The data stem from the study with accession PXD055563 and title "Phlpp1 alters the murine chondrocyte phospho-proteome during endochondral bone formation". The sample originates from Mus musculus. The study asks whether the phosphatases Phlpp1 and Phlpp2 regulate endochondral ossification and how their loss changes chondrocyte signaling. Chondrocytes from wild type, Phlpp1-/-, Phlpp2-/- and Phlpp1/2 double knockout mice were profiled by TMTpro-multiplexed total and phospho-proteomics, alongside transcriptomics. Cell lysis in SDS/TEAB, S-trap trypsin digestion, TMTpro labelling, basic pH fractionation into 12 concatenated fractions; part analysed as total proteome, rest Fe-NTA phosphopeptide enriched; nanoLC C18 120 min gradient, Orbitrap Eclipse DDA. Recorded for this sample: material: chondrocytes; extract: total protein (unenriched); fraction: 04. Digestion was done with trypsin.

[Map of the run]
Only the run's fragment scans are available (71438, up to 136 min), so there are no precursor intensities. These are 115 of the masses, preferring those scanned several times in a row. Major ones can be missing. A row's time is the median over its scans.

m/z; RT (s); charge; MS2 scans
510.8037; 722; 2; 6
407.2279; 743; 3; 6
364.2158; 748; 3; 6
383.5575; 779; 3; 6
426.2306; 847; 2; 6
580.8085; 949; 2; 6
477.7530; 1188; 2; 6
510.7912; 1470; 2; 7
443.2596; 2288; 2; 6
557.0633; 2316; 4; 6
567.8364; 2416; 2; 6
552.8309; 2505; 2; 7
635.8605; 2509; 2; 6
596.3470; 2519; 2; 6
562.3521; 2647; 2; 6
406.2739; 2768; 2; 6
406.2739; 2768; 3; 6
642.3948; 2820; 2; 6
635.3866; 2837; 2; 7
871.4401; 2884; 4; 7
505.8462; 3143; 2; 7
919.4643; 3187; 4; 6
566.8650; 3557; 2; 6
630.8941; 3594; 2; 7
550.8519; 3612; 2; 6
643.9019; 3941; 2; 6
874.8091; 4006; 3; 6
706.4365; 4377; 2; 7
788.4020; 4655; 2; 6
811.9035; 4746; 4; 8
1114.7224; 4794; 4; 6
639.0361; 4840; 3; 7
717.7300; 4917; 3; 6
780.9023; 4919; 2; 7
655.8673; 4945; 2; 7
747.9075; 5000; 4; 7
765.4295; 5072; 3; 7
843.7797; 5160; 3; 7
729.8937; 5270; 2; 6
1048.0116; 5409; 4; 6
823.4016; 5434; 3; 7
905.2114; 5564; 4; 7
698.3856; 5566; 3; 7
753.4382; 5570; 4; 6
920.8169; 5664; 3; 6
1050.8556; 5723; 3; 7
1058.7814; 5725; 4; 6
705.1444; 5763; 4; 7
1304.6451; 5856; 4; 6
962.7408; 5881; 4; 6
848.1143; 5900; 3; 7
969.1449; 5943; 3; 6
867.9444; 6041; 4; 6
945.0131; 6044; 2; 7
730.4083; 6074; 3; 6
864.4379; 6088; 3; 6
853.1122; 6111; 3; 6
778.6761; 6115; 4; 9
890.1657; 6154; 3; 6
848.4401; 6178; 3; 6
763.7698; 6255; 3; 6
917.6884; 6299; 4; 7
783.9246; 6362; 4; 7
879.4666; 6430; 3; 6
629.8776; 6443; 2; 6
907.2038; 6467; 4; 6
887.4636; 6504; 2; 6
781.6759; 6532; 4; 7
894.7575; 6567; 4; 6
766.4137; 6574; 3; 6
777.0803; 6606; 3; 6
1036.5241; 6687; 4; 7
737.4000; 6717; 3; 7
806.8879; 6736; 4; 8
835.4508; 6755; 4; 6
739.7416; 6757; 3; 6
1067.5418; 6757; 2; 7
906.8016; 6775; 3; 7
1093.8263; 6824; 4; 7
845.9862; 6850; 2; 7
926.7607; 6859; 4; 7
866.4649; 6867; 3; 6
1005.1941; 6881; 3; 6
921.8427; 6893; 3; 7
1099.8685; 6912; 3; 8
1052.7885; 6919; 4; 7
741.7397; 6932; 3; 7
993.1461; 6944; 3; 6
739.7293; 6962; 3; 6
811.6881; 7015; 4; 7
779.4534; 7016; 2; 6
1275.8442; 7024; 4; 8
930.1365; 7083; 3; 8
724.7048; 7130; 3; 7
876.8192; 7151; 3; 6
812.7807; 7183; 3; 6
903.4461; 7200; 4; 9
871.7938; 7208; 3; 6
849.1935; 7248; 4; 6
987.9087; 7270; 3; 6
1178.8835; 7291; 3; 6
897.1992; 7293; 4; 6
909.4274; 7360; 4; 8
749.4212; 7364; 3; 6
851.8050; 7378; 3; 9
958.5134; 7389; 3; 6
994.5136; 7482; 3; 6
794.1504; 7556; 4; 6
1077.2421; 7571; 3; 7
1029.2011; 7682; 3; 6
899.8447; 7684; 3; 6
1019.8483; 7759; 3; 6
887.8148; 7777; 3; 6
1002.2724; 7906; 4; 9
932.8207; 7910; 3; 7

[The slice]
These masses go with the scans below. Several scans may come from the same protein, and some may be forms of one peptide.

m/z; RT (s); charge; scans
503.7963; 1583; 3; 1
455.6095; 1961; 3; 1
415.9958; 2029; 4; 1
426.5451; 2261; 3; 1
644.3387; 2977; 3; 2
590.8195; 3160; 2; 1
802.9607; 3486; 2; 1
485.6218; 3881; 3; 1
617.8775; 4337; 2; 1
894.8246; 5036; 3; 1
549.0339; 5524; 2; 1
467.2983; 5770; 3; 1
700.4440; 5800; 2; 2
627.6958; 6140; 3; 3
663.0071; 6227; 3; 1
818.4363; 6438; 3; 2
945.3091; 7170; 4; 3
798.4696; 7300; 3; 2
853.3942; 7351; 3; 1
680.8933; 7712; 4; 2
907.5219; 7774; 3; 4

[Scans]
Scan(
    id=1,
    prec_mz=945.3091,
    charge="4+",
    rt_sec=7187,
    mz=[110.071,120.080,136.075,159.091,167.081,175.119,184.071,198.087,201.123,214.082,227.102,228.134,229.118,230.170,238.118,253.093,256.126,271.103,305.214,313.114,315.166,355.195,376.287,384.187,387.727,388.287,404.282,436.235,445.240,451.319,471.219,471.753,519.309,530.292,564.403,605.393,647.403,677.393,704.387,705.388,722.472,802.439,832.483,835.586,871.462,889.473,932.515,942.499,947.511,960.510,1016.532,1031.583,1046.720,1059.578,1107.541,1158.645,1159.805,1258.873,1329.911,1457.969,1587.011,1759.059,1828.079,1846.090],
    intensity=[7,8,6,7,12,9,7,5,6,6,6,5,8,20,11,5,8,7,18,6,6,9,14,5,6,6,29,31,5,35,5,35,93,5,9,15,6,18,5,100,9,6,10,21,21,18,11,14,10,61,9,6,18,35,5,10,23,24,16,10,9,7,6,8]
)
Assignment: (tmtpro)-K(tmtpro)VPILVAQEGDSLQQLNDSSVIISALK(tmtpro) [fairly confident]
Peak assignments:
451.319,y1
564.403,y2
722.472,y4
1046.720,b4
1159.805,b5
1258.873,b6
1329.911,b7
1457.969,b8
1587.011,b9
1759.059,b11
1846.090,b12
1059.578,y17-NH3 2+
1828.079,b12-H2O
471.219,int(QLND)
305.214,whole tag
Likely co-fragmented peptide: (tmtpro)-LTQNADC(cam)VVVLDNTALNLIATDR/3 at m/z 945.17, with y1 175.119, b3 647.403, y7 802.439, b5 832.483, b6 947.511, b7 1107.541

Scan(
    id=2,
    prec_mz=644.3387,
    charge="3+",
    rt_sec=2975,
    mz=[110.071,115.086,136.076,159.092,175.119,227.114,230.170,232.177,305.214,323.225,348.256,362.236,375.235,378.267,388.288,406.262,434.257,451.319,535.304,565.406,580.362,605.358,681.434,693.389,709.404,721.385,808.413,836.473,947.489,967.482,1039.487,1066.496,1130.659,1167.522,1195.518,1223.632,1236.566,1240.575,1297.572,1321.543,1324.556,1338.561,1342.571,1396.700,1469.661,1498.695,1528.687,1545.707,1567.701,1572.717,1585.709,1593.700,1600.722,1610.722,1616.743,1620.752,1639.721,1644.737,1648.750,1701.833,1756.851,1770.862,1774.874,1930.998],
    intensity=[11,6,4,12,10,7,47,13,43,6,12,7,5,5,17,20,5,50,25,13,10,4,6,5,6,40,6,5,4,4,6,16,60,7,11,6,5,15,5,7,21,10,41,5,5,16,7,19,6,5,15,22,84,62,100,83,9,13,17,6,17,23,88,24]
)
Assignment: (tmtpro)-TEWSREEEEK(tmtpro) [confident]
Peak assignments:
451.319,y1
580.362,y2
709.404,y3
967.482,y5
1396.700,y8
406.262,b1
535.304,b2
721.385,b3
808.413,b4
947.489,b5-NH3
378.267,a1
693.389,a3
1930.998,parent
159.092,Imm-W
305.214,whole tag

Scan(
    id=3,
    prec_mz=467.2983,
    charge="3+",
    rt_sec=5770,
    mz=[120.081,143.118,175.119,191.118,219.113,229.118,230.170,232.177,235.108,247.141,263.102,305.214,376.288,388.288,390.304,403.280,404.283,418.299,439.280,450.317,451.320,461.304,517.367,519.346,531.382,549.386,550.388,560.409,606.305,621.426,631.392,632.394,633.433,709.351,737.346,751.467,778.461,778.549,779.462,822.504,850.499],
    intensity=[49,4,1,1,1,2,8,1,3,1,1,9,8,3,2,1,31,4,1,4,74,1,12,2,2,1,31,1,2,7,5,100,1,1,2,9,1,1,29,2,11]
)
Assignment: (tmtpro)-VIDFAVK(tmtpro) [confident]
Peak assignments:
451.320,y1
550.388,y2
621.426,y3
404.283,b1
517.367,b2
632.394,b3
779.462,b4
850.499,b5
751.467,y4-NH3
376.288,a1
822.504,a5
191.118,int(FA-CO)
219.113,int(FA)
229.118,int(ID)
235.108,int(DF-CO)
263.102,int(DF)
120.081,Imm-F
305.214,whole tag

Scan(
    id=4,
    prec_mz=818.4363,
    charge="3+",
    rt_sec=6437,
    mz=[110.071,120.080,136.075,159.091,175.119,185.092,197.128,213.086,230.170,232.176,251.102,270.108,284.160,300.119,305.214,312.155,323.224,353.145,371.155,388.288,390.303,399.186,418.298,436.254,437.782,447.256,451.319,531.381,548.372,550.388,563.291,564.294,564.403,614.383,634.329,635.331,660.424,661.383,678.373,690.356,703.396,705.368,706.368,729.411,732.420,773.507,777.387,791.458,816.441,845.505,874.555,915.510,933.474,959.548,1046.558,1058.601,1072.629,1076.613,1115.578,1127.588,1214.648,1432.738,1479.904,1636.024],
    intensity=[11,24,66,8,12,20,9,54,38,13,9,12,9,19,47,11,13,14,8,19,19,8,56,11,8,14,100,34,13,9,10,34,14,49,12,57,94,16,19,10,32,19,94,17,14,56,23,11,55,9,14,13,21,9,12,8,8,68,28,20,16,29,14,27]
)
Assignment: (tmtpro)-LLELTSDYSPDVSDYK(tmtpro) [confident]
Peak assignments:
451.319,y1
614.383,y2
729.411,y3
816.441,y4
915.510,y5
1127.588,y7
564.294,y7 2+
418.298,b1
531.381,b2
660.424,b3
773.507,b4
874.555,b5
1076.613,b7
1058.601,b7-H2O
390.303,a1
185.092,int(SP)
213.086,int(PD)
251.102,int(YS)
300.119,int(SPD)
312.155,int(PDV)
399.186,int(SPDV)
136.075,Imm-Y
305.214,whole tag
Likely co-fragmented peptide: (tmtpro)-LQDAINILK(tmtpro)/2 at m/z 818.52, with y2 564.403, b3 661.383, b4 732.420, b5 845.505, b6 959.548, b7 1072.629

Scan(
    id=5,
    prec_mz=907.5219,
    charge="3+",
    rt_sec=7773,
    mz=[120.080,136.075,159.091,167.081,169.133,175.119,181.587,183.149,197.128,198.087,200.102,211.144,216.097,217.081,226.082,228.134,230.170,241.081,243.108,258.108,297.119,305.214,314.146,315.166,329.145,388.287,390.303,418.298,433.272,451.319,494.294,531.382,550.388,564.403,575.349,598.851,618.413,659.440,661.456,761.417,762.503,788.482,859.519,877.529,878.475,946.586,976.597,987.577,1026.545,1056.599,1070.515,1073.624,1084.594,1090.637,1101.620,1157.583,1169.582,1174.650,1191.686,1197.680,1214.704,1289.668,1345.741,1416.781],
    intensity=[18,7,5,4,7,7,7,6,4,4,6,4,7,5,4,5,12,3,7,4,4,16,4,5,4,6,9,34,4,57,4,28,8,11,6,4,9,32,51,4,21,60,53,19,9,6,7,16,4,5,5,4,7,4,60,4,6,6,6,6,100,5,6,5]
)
Assignment: (tmtpro)-ILQEAQNLMALTNVDTPLK(tmtpro) [confident]
Peak assignments:
451.319,y1
564.403,y2
661.456,y3
762.503,y4
877.529,y5
976.597,y6
1090.637,y7
1191.686,y8
418.298,b1
531.382,b2
659.440,b3
788.482,b4
859.519,b5
987.577,b6
1101.620,b7
1214.704,b8
1345.741,b9
1416.781,b10
1073.624,y7-NH3
1084.594,b7-NH3
1197.680,b8-NH3
390.303,a1
183.149,int(PL-CO)
198.087,int(TN-H2O)
200.102,int(AQ)
211.144,int(PL)
216.097,int(TN)
217.081,int(DT)
228.134,int(NL)
243.108,int(QN)
258.108,int(QE)
314.146,int(AQN)
315.166,int(TNV)
329.145,int(QEA)
305.214,whole tag

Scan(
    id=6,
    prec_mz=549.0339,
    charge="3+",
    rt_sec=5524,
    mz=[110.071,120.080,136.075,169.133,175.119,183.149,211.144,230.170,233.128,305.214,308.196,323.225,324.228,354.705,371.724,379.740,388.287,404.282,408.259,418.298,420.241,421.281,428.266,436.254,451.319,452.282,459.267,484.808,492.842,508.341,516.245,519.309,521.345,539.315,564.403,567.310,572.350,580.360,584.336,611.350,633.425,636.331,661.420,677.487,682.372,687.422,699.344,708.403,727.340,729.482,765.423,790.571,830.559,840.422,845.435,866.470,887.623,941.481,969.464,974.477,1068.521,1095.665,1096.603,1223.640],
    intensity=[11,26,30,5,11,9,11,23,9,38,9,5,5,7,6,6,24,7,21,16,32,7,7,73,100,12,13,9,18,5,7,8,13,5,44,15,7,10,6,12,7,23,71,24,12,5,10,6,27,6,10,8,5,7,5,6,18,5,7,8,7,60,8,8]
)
Assignment: K(tmtpro)DLPPLLLK(tmtpro) [tentative] or (tmtpro)-KDLPPLLLK(tmtpro) [doubtful]
Peak assignments (best match):
451.319,y1
564.403,y2
677.487,y3
790.571,y4
887.623,y5
492.842,y6 2+
661.420,b3
379.740,b4 2+
428.266,b5 2+
484.808,b6 2+
633.425,a3
308.196,int(LPP)
324.228,int(PLL)
421.281,int(LPPL)
305.214,whole tag

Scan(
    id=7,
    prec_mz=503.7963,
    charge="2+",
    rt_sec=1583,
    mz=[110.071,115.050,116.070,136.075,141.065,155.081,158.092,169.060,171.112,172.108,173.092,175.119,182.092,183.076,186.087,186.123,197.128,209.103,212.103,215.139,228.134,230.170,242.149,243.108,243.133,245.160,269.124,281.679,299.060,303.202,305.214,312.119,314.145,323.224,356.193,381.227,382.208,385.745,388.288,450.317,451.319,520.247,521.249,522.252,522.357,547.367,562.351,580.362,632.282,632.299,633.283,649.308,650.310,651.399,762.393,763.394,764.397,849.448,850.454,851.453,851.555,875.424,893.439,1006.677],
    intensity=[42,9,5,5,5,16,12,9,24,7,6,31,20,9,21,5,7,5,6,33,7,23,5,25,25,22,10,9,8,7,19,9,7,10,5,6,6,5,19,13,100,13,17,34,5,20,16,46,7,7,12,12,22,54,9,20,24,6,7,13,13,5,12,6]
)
Assignment: LGGQAEK(tmtpro) [fairly confident]
Peak assignments:
451.319,y1
580.362,y2
651.399,y3
171.112,b2
228.134,b3
356.193,b4
562.351,y2-H2O
381.227,y4-H2O 2+
243.108,int(GGQ)
314.145,int(GGQA)
305.214,whole tag

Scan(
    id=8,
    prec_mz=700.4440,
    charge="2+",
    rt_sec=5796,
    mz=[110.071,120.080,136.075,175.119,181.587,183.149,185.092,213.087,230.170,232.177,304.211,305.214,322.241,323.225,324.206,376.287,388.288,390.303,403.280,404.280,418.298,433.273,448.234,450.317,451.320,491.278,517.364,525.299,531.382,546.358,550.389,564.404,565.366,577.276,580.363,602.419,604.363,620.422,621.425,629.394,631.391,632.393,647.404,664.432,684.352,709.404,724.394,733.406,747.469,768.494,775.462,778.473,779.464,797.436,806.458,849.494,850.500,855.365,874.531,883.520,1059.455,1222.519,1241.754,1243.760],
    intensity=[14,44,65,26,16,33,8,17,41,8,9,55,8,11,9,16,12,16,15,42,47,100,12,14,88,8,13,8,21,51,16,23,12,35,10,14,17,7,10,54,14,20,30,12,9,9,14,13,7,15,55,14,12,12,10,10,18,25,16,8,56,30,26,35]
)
Same neutral mass as scan 3, in a different charge state and at about the same time. Recurring here: that scan's b1, b2, b3, b4, b5, y1, y2 and y3.
Assignment: (tmtpro)-VIDFAVK(tmtpro) [confident]
Peak assignments:
451.320,y1
550.389,y2
621.425,y3
768.494,y4
883.520,y5
404.280,b1
517.364,b2
632.393,b3
779.464,b4
850.500,b5
376.287,a1
120.080,Imm-F
305.214,whole tag
Likely co-fragmented peptide: (tmtpro)-QITQVYGFYDEC(cam)LR/3 at m/z 699.35, with y1 175.119, y3 448.234, b2 546.358, y4 577.276, b3 647.404, b4 775.462, y6 855.365, b5 874.531, y8 1059.455, y9 1222.519

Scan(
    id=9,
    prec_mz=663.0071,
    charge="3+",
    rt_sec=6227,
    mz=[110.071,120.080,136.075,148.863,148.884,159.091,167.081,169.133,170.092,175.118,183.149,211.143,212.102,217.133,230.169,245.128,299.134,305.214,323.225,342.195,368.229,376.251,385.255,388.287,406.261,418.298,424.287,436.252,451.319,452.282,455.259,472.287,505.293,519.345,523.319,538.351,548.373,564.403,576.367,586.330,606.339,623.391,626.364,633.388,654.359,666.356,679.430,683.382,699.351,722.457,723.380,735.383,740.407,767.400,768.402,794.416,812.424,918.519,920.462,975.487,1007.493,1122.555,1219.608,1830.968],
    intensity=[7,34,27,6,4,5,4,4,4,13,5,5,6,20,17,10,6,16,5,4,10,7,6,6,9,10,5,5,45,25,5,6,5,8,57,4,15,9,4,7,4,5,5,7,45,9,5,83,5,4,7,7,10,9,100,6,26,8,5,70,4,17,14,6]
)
Assignment: (tmtpro)-FAMNPFYEPNSPIR [confident]
Peak assignments:
175.118,y1
385.255,y3
472.287,y4
586.330,y5
683.382,y6
342.195,y6 2+
812.424,y7
975.487,y8
1122.555,y9
1219.608,y10
452.282,b1
523.319,b2
654.359,b3
768.402,b4
368.229,y3-NH3
455.259,y4-NH3
666.356,y6-NH3
794.416,y7-H2O
424.287,a1
626.364,a3
740.407,a4
183.149,int(PI-CO)
211.143,int(PI)
212.102,int(NP)
217.133,int(PF-CO)
245.128,int(PF)
299.134,int(PNS)
120.080,Imm-F
136.075,Imm-Y
305.214,whole tag

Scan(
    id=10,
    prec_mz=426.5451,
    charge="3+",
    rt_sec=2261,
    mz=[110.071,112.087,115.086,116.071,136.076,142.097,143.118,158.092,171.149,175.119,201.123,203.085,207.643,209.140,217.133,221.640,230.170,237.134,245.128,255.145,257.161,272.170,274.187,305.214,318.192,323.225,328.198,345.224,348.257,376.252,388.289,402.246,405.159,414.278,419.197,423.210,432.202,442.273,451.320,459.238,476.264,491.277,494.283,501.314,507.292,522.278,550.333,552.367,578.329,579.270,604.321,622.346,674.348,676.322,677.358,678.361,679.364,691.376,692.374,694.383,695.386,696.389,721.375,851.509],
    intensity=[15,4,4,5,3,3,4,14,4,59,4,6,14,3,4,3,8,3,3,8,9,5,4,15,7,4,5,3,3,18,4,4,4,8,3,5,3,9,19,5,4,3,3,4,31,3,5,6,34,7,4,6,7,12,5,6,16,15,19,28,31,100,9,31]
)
Assignment: (tmtpro)-HC(cam)PFC(cam)PR [confident]
Peak assignments:
175.119,y1
272.170,y2
432.202,y3
579.270,y4
676.322,y5
442.273,b1
221.640,b1 2+
158.092,y1-NH3
255.145,y2-NH3
414.278,a1
405.159,int(C(cam)PF)
110.071,Imm-H
112.087,Imm-R-NH3
305.214,whole tag

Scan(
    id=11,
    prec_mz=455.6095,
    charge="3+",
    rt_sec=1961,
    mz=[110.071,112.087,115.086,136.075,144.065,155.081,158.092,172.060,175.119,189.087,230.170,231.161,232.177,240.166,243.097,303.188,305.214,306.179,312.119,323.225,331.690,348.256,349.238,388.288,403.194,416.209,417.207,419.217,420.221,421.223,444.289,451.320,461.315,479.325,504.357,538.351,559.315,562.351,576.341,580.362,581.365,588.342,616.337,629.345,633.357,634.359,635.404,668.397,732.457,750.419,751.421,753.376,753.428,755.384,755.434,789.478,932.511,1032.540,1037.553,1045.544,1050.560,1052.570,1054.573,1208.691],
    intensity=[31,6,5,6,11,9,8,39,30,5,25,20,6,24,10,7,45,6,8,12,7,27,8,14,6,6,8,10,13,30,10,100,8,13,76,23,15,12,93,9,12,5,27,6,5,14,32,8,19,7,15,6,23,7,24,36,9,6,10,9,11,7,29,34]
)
Assignment: (tmtpro)-RDGPPSK(tmtpro) [confident]
Peak assignments:
451.320,y1
538.351,y2
635.404,y3
732.457,y4
789.478,y5
461.315,b1
231.161,b1 2+
576.341,b2
633.357,b3
559.315,b2-NH3
616.337,b3-NH3
112.087,Imm-R-NH3
305.214,whole tag

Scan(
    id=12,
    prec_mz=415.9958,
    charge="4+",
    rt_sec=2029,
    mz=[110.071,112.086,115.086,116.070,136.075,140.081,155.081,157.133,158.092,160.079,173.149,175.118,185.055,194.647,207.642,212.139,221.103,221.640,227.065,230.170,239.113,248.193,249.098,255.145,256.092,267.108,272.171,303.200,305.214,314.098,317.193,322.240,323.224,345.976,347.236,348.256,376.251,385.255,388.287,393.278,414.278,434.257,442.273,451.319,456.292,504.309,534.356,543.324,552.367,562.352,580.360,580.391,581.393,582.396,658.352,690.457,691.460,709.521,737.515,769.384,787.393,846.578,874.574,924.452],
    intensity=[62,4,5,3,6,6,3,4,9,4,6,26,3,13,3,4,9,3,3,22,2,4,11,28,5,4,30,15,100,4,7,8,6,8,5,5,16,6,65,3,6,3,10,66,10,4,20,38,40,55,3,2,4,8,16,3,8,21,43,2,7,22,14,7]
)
Assignment: (tmtpro)-K(tmtpro)HEDSAIPR [confident]
Peak assignments:
175.118,y1
272.171,y2
385.255,y3
456.292,y4
543.324,y5
658.352,y6
787.393,y7
924.452,y8
737.515,b1
874.574,b2
158.092,y1-NH3
255.145,y2-NH3
769.384,y7-H2O
709.521,a1
846.578,a2
110.071,Imm-H
112.086,Imm-R-NH3
305.214,whole tag

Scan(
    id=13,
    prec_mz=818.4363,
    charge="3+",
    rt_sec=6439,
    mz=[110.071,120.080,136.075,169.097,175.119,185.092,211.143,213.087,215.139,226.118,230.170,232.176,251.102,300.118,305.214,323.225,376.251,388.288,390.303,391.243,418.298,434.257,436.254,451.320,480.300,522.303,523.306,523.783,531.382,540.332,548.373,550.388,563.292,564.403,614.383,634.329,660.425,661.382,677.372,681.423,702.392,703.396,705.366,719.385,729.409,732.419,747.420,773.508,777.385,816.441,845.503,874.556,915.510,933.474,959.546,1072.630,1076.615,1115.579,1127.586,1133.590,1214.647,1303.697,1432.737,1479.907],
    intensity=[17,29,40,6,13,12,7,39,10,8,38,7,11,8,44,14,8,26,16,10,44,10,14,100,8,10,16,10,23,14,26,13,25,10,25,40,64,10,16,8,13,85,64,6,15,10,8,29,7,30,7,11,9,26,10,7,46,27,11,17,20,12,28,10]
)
Same precursor as scan 4 and at about the same time. Recurring here: scan 4's b5, b7, y1, y2, y3, y4, y5 and y7.
Assignment: (tmtpro)-LLELTSDYSPDVSDYK(tmtpro) [confident]
Peak assignments:
451.320,y1
614.383,y2
729.409,y3
816.441,y4
915.510,y5
1127.586,y7
418.298,b1
531.382,b2
660.425,b3
773.508,b4
874.556,b5
1076.615,b7
390.303,a1
300.118,int(SPD)
136.075,Imm-Y
305.214,whole tag
Likely co-fragmented peptide: (tmtpro)-LQDAINILK(tmtpro)/2 at m/z 818.52, with y2 564.403, b3 661.382, b4 732.419, b5 845.503, b6 959.546, b7 1072.630

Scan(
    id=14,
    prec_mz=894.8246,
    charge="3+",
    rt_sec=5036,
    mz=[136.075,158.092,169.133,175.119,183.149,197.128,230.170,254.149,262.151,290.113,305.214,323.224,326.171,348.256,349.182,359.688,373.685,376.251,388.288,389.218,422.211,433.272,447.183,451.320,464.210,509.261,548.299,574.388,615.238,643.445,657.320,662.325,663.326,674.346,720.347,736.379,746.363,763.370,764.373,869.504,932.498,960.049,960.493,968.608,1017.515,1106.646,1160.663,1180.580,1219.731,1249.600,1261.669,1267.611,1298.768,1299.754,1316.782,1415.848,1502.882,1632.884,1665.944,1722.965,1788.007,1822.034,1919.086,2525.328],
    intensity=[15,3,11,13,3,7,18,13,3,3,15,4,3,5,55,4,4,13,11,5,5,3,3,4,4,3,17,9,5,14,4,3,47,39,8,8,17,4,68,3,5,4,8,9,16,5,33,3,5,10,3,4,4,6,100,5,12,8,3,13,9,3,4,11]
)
Assignment: (tmtpro)-AGDDTPVGYSVPIK(tmtpro)PLDSSR [confident]
Peak assignments:
175.119,y1
262.151,y2
349.182,y3
464.210,y4
674.346,y6
1106.646,y7
1219.731,y8
1316.782,y9
1415.848,y10
1502.882,y11
1665.944,y12
1722.965,y13
1822.034,y14
1919.086,y15
960.049,y15 2+
376.251,b1
433.272,b2
548.299,b3
663.326,b4
764.373,b5
960.493,b7
1017.515,b8
1180.580,b9
1267.611,b10
158.092,y1-NH3
447.183,y4-NH3
657.320,y6-NH3
1298.768,y9-H2O
1299.754,y9-NH3
746.363,b5-H2O
1249.600,b10-H2O
348.256,a1
736.379,a5
932.498,a7
169.133,int(PV-CO)
197.128,int(PV)
254.149,int(PVG)
326.171,int(PLD)
643.445,int(PIK(tmtpro))
968.608,int(PIK(tmtpro)PLD)
136.075,Imm-Y
305.214,whole tag

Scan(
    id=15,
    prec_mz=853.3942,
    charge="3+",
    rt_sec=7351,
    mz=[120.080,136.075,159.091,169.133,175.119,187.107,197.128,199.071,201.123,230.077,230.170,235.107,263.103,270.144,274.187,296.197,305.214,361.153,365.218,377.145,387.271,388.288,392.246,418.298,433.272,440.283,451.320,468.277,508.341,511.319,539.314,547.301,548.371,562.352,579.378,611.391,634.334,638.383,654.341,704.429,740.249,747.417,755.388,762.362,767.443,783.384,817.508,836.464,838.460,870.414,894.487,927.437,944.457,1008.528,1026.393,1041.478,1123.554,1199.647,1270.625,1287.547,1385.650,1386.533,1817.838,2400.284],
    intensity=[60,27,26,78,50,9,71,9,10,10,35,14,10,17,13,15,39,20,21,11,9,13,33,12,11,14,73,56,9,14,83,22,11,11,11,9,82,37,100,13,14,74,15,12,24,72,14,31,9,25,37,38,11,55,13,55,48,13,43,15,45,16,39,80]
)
Assignment: unknown

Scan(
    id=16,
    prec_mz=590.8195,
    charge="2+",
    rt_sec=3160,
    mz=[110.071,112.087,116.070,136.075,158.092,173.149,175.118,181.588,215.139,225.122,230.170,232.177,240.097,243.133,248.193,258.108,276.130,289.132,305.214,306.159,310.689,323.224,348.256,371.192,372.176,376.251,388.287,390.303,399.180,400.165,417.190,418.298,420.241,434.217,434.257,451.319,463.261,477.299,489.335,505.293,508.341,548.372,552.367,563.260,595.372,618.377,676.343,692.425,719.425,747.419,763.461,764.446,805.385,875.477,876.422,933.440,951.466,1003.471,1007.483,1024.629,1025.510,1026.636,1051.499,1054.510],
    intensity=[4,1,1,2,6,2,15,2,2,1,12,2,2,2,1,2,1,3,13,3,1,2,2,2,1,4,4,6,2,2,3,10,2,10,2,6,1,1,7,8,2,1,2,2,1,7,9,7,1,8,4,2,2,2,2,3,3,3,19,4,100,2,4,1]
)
Assignment: (tmtpro)-AELEQMR [confident]
Peak assignments:
175.118,y1
306.159,y2
434.217,y3
563.260,y4
676.343,y5
805.385,y6
376.251,b1
505.293,b2
618.377,b3
747.419,b4
875.477,b5
158.092,y1-NH3
289.132,y2-NH3
417.190,y3-NH3
348.256,a1
477.299,a2
719.425,a4
371.192,int(LEQ)
372.176,int(ELE)
112.087,Imm-R-NH3
305.214,whole tag

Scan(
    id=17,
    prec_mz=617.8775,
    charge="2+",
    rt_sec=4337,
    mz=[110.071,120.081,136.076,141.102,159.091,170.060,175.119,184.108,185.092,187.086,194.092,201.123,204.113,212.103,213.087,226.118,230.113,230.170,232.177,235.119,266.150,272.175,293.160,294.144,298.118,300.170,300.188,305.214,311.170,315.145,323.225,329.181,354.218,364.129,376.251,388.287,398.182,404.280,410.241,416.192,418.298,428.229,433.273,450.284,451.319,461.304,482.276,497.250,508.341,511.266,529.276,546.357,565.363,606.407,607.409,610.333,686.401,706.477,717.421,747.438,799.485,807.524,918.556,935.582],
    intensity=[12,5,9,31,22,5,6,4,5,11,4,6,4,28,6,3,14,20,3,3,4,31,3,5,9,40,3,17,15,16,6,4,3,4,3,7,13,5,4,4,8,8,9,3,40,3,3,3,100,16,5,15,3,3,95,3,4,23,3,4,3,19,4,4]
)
Assignment: LWQTVVGK(tmtpro) [confident]
Peak assignments:
451.319,y1
508.341,y2
607.409,y3
706.477,y4
807.524,y5
935.582,y6
300.170,b2
428.229,b3
529.276,b4
918.556,y6-NH3
511.266,b4-H2O
610.333,b5-H2O
272.175,a2
201.123,int(TV)
212.103,int(QT-H2O)
230.113,int(QT)
311.170,int(QTV-H2O)
315.145,int(WQ)
329.181,int(QTV)
398.182,int(WQT-H2O)
416.192,int(WQT)
159.091,Imm-W
305.214,whole tag

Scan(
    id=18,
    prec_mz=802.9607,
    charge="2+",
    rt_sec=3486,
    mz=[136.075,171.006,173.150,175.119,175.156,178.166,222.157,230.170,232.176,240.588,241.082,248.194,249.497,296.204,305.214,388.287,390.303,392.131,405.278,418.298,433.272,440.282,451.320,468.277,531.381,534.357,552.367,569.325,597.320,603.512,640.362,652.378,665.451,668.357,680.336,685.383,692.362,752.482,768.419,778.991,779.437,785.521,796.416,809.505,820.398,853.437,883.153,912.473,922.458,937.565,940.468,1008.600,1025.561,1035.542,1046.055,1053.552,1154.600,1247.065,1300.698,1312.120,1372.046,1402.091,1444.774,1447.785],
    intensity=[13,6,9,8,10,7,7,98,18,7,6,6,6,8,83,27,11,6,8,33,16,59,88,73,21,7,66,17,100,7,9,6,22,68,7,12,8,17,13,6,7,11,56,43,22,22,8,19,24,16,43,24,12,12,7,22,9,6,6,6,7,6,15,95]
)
Assignment: (tmtpro)-YEAQGSLTK(tmtpro) [confident]
Peak assignments:
451.320,y1
552.367,y2
665.451,y3
752.482,y4
809.505,y5
937.565,y6
1008.600,y7
569.325,y8 2+
468.277,b1
597.320,b2
668.357,b3
796.416,b4
853.437,b5
940.468,b6
1053.552,b7
1154.600,b8
534.357,y2-H2O
922.458,b6-H2O
1035.542,b7-H2O
440.282,a1
640.362,a3
768.419,a4
912.473,a6
1025.561,a7
136.075,Imm-Y
305.214,whole tag

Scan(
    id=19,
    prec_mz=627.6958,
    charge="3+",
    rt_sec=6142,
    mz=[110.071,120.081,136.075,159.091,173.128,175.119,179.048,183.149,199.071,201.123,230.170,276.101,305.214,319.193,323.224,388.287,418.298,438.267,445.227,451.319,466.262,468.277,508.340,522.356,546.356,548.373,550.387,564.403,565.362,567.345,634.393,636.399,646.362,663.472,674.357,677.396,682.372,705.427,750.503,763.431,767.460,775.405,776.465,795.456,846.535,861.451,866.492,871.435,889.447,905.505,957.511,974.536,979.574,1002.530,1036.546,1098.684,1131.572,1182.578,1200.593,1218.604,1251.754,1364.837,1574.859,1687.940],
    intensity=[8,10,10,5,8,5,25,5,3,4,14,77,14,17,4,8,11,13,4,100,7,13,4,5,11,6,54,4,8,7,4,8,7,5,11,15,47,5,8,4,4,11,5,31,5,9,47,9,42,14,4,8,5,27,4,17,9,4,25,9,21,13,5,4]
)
Assignment: none found

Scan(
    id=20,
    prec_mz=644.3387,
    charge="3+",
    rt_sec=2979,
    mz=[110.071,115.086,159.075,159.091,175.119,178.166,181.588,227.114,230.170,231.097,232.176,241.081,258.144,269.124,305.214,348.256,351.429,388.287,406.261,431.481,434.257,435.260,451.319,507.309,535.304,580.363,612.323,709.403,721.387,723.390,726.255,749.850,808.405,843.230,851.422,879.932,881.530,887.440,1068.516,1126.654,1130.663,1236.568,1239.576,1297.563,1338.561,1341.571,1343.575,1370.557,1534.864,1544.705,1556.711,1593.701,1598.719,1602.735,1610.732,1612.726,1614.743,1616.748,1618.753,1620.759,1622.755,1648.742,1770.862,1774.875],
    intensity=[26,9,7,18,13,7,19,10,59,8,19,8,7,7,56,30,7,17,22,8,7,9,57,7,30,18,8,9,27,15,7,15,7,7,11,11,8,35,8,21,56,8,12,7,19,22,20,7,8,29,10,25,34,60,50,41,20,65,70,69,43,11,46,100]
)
The same precursor as scan 2 and at about the same time. Shared peaks include scan 2's b1, b2, b3, y1, y2 and y3.
Assignment: (tmtpro)-TEWSREEEEK(tmtpro) [fairly confident]
Peak assignments:
451.319,y1
580.363,y2
709.403,y3
406.261,b1
535.304,b2
721.387,b3
507.309,a2
159.091,Imm-W
305.214,whole tag

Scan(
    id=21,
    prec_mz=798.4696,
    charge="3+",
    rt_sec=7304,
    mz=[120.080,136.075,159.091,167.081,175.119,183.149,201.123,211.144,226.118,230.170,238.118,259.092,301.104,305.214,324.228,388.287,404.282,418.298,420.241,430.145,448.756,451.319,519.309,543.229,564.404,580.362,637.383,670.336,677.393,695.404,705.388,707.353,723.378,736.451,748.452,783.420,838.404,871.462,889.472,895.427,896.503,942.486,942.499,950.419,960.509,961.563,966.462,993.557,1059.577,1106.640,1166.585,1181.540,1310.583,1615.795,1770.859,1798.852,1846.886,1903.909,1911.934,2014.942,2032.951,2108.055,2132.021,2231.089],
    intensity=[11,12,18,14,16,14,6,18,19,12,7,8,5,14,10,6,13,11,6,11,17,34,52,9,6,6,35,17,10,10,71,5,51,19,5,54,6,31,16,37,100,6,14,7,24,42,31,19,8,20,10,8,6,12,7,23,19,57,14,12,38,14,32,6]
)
Assignment: (tmtpro)-DYSLLPLLAAAPQVGEK(tmtpro) [confident]
Peak assignments:
451.319,y1
580.362,y2
637.383,y3
736.451,y4
961.563,y6
420.241,b1
670.336,b3
783.420,b4
896.503,b5
993.557,b6
1106.640,b7
324.228,int(LLP)
136.075,Imm-Y
305.214,whole tag

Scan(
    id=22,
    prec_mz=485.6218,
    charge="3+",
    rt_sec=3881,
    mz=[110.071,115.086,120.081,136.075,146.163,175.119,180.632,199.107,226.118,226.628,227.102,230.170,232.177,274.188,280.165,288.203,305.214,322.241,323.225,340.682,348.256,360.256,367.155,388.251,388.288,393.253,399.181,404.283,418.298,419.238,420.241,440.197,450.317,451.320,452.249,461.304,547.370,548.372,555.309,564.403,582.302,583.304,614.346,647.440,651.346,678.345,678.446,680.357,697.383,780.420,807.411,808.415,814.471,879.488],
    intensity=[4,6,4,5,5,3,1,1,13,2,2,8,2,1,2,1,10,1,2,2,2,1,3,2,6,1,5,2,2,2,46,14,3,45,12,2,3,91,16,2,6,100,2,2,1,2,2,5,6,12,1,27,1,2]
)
Assignment: (tmtpro)-DYPQVPK(tmtpro) [confident]
Peak assignments:
451.320,y1
548.372,y2
647.440,y3
388.251,y4 2+
420.241,b1
583.304,b2
680.357,b3
808.415,b4
555.309,a2
780.420,a4
226.118,int(PQ)
136.075,Imm-Y
305.214,whole tag

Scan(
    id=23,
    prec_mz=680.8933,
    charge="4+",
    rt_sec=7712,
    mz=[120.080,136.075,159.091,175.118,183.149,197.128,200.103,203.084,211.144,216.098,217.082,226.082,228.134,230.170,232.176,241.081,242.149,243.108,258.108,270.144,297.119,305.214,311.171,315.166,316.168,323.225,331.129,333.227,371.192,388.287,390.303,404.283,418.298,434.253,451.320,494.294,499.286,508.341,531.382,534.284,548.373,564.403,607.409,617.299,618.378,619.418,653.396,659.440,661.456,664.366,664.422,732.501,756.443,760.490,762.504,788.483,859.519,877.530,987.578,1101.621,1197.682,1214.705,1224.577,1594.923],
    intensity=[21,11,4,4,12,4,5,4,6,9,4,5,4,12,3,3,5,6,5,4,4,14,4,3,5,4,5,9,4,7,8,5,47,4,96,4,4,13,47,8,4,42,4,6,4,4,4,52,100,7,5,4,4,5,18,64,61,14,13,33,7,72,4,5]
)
Same neutral mass as scan 5, at another charge. The peaks in common include scan 5's b6, b7, b8, y1, y2, y3, y4 and y5.
Assignment: (tmtpro)-ILQEAQNLMALTNVDTPLK(tmtpro) [confident]
Peak assignments:
451.320,y1
564.403,y2
661.456,y3
762.504,y4
877.530,y5
418.298,b1
531.382,b2
659.440,b3
788.483,b4
859.519,b5
987.578,b6
1101.621,b7
1214.705,b8
1197.682,b8-NH3
390.303,a1
760.490,a4
183.149,int(PL-CO)
200.103,int(AQ)
203.084,int(MA)
211.144,int(PL)
216.098,int(TN)
217.082,int(DT)
228.134,int(NL)
242.149,int(LQ)
243.108,int(QN)
258.108,int(QE)
315.166,int(TNV)
316.168,int(LMA)
371.192,int(LQE)
305.214,whole tag

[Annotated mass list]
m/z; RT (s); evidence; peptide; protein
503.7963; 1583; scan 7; LGGQAEK(tmtpro); Ppfia1
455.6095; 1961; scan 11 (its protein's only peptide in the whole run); (tmtpro)-RDGPPSK(tmtpro); Rbmyf9 (rests on one peptide)
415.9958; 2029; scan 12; (tmtpro)-K(tmtpro)HEDSAIPR; Cdc5l
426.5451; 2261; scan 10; (tmtpro)-HC(cam)PFC(cam)PR; Trps1
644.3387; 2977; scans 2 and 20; (tmtpro)-TEWSREEEEK(tmtpro); Cdc5l
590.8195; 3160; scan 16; (tmtpro)-AELEQMR; Ppfia1
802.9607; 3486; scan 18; (tmtpro)-YEAQGSLTK(tmtpro); Trps1
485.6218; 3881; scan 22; (tmtpro)-DYPQVPK(tmtpro); Poglut1
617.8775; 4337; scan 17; LWQTVVGK(tmtpro); Strap
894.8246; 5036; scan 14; (tmtpro)-AGDDTPVGYSVPIK(tmtpro)PLDSSR; Trps1
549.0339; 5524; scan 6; K(tmtpro)DLPPLLLK(tmtpro) (site uncertain); Nat10
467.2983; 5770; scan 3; (tmtpro)-VIDFAVK(tmtpro); Etfb
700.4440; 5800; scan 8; (tmtpro)-VIDFAVK(tmtpro); Etfb
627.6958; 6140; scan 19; not assigned; -
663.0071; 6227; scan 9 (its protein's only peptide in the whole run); (tmtpro)-FAMNPFYEPNSPIR; Trappc2 (rests on one peptide)
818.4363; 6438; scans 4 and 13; (tmtpro)-LLELTSDYSPDVSDYK(tmtpro); Coil
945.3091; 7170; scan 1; (tmtpro)-K(tmtpro)VPILVAQEGDSLQQLNDSSVIISALK(tmtpro); Ptges2
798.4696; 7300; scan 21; (tmtpro)-DYSLLPLLAAAPQVGEK(tmtpro); Coil
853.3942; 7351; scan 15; not assigned; -
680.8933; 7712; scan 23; (tmtpro)-ILQEAQNLMALTNVDTPLK(tmtpro); Cdc5l
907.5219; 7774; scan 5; (tmtpro)-ILQEAQNLMALTNVDTPLK(tmtpro); Cdc5l

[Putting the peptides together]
- Scans 2, 5, 12, 20 and 23: 3 peptides of Cell division cycle 5-like protein (Cdc5l, Q6A068). These scans cover residues 61-70, 362-380 and 757-765 of its 802 residues.
- Scans 4, 13 and 21: 2 peptides of Coilin (Coil, Q5SU73). These scans cover residues 457-473 and 478-493 of its 570 residues.
- Scans 7 and 16: 2 peptides of Liprin-alpha 1 (Ppfia1, B8QI33). These scans cover residues 533-539 and 882-888 of its 1267 residues.
- Scans 10, 14 and 18: 3 peptides of Zinc finger transcription factor Trps1 (Trps1, Q925H1). These scans cover residues 405-424, 563-569 and 1004-1012 of its 1281 residues.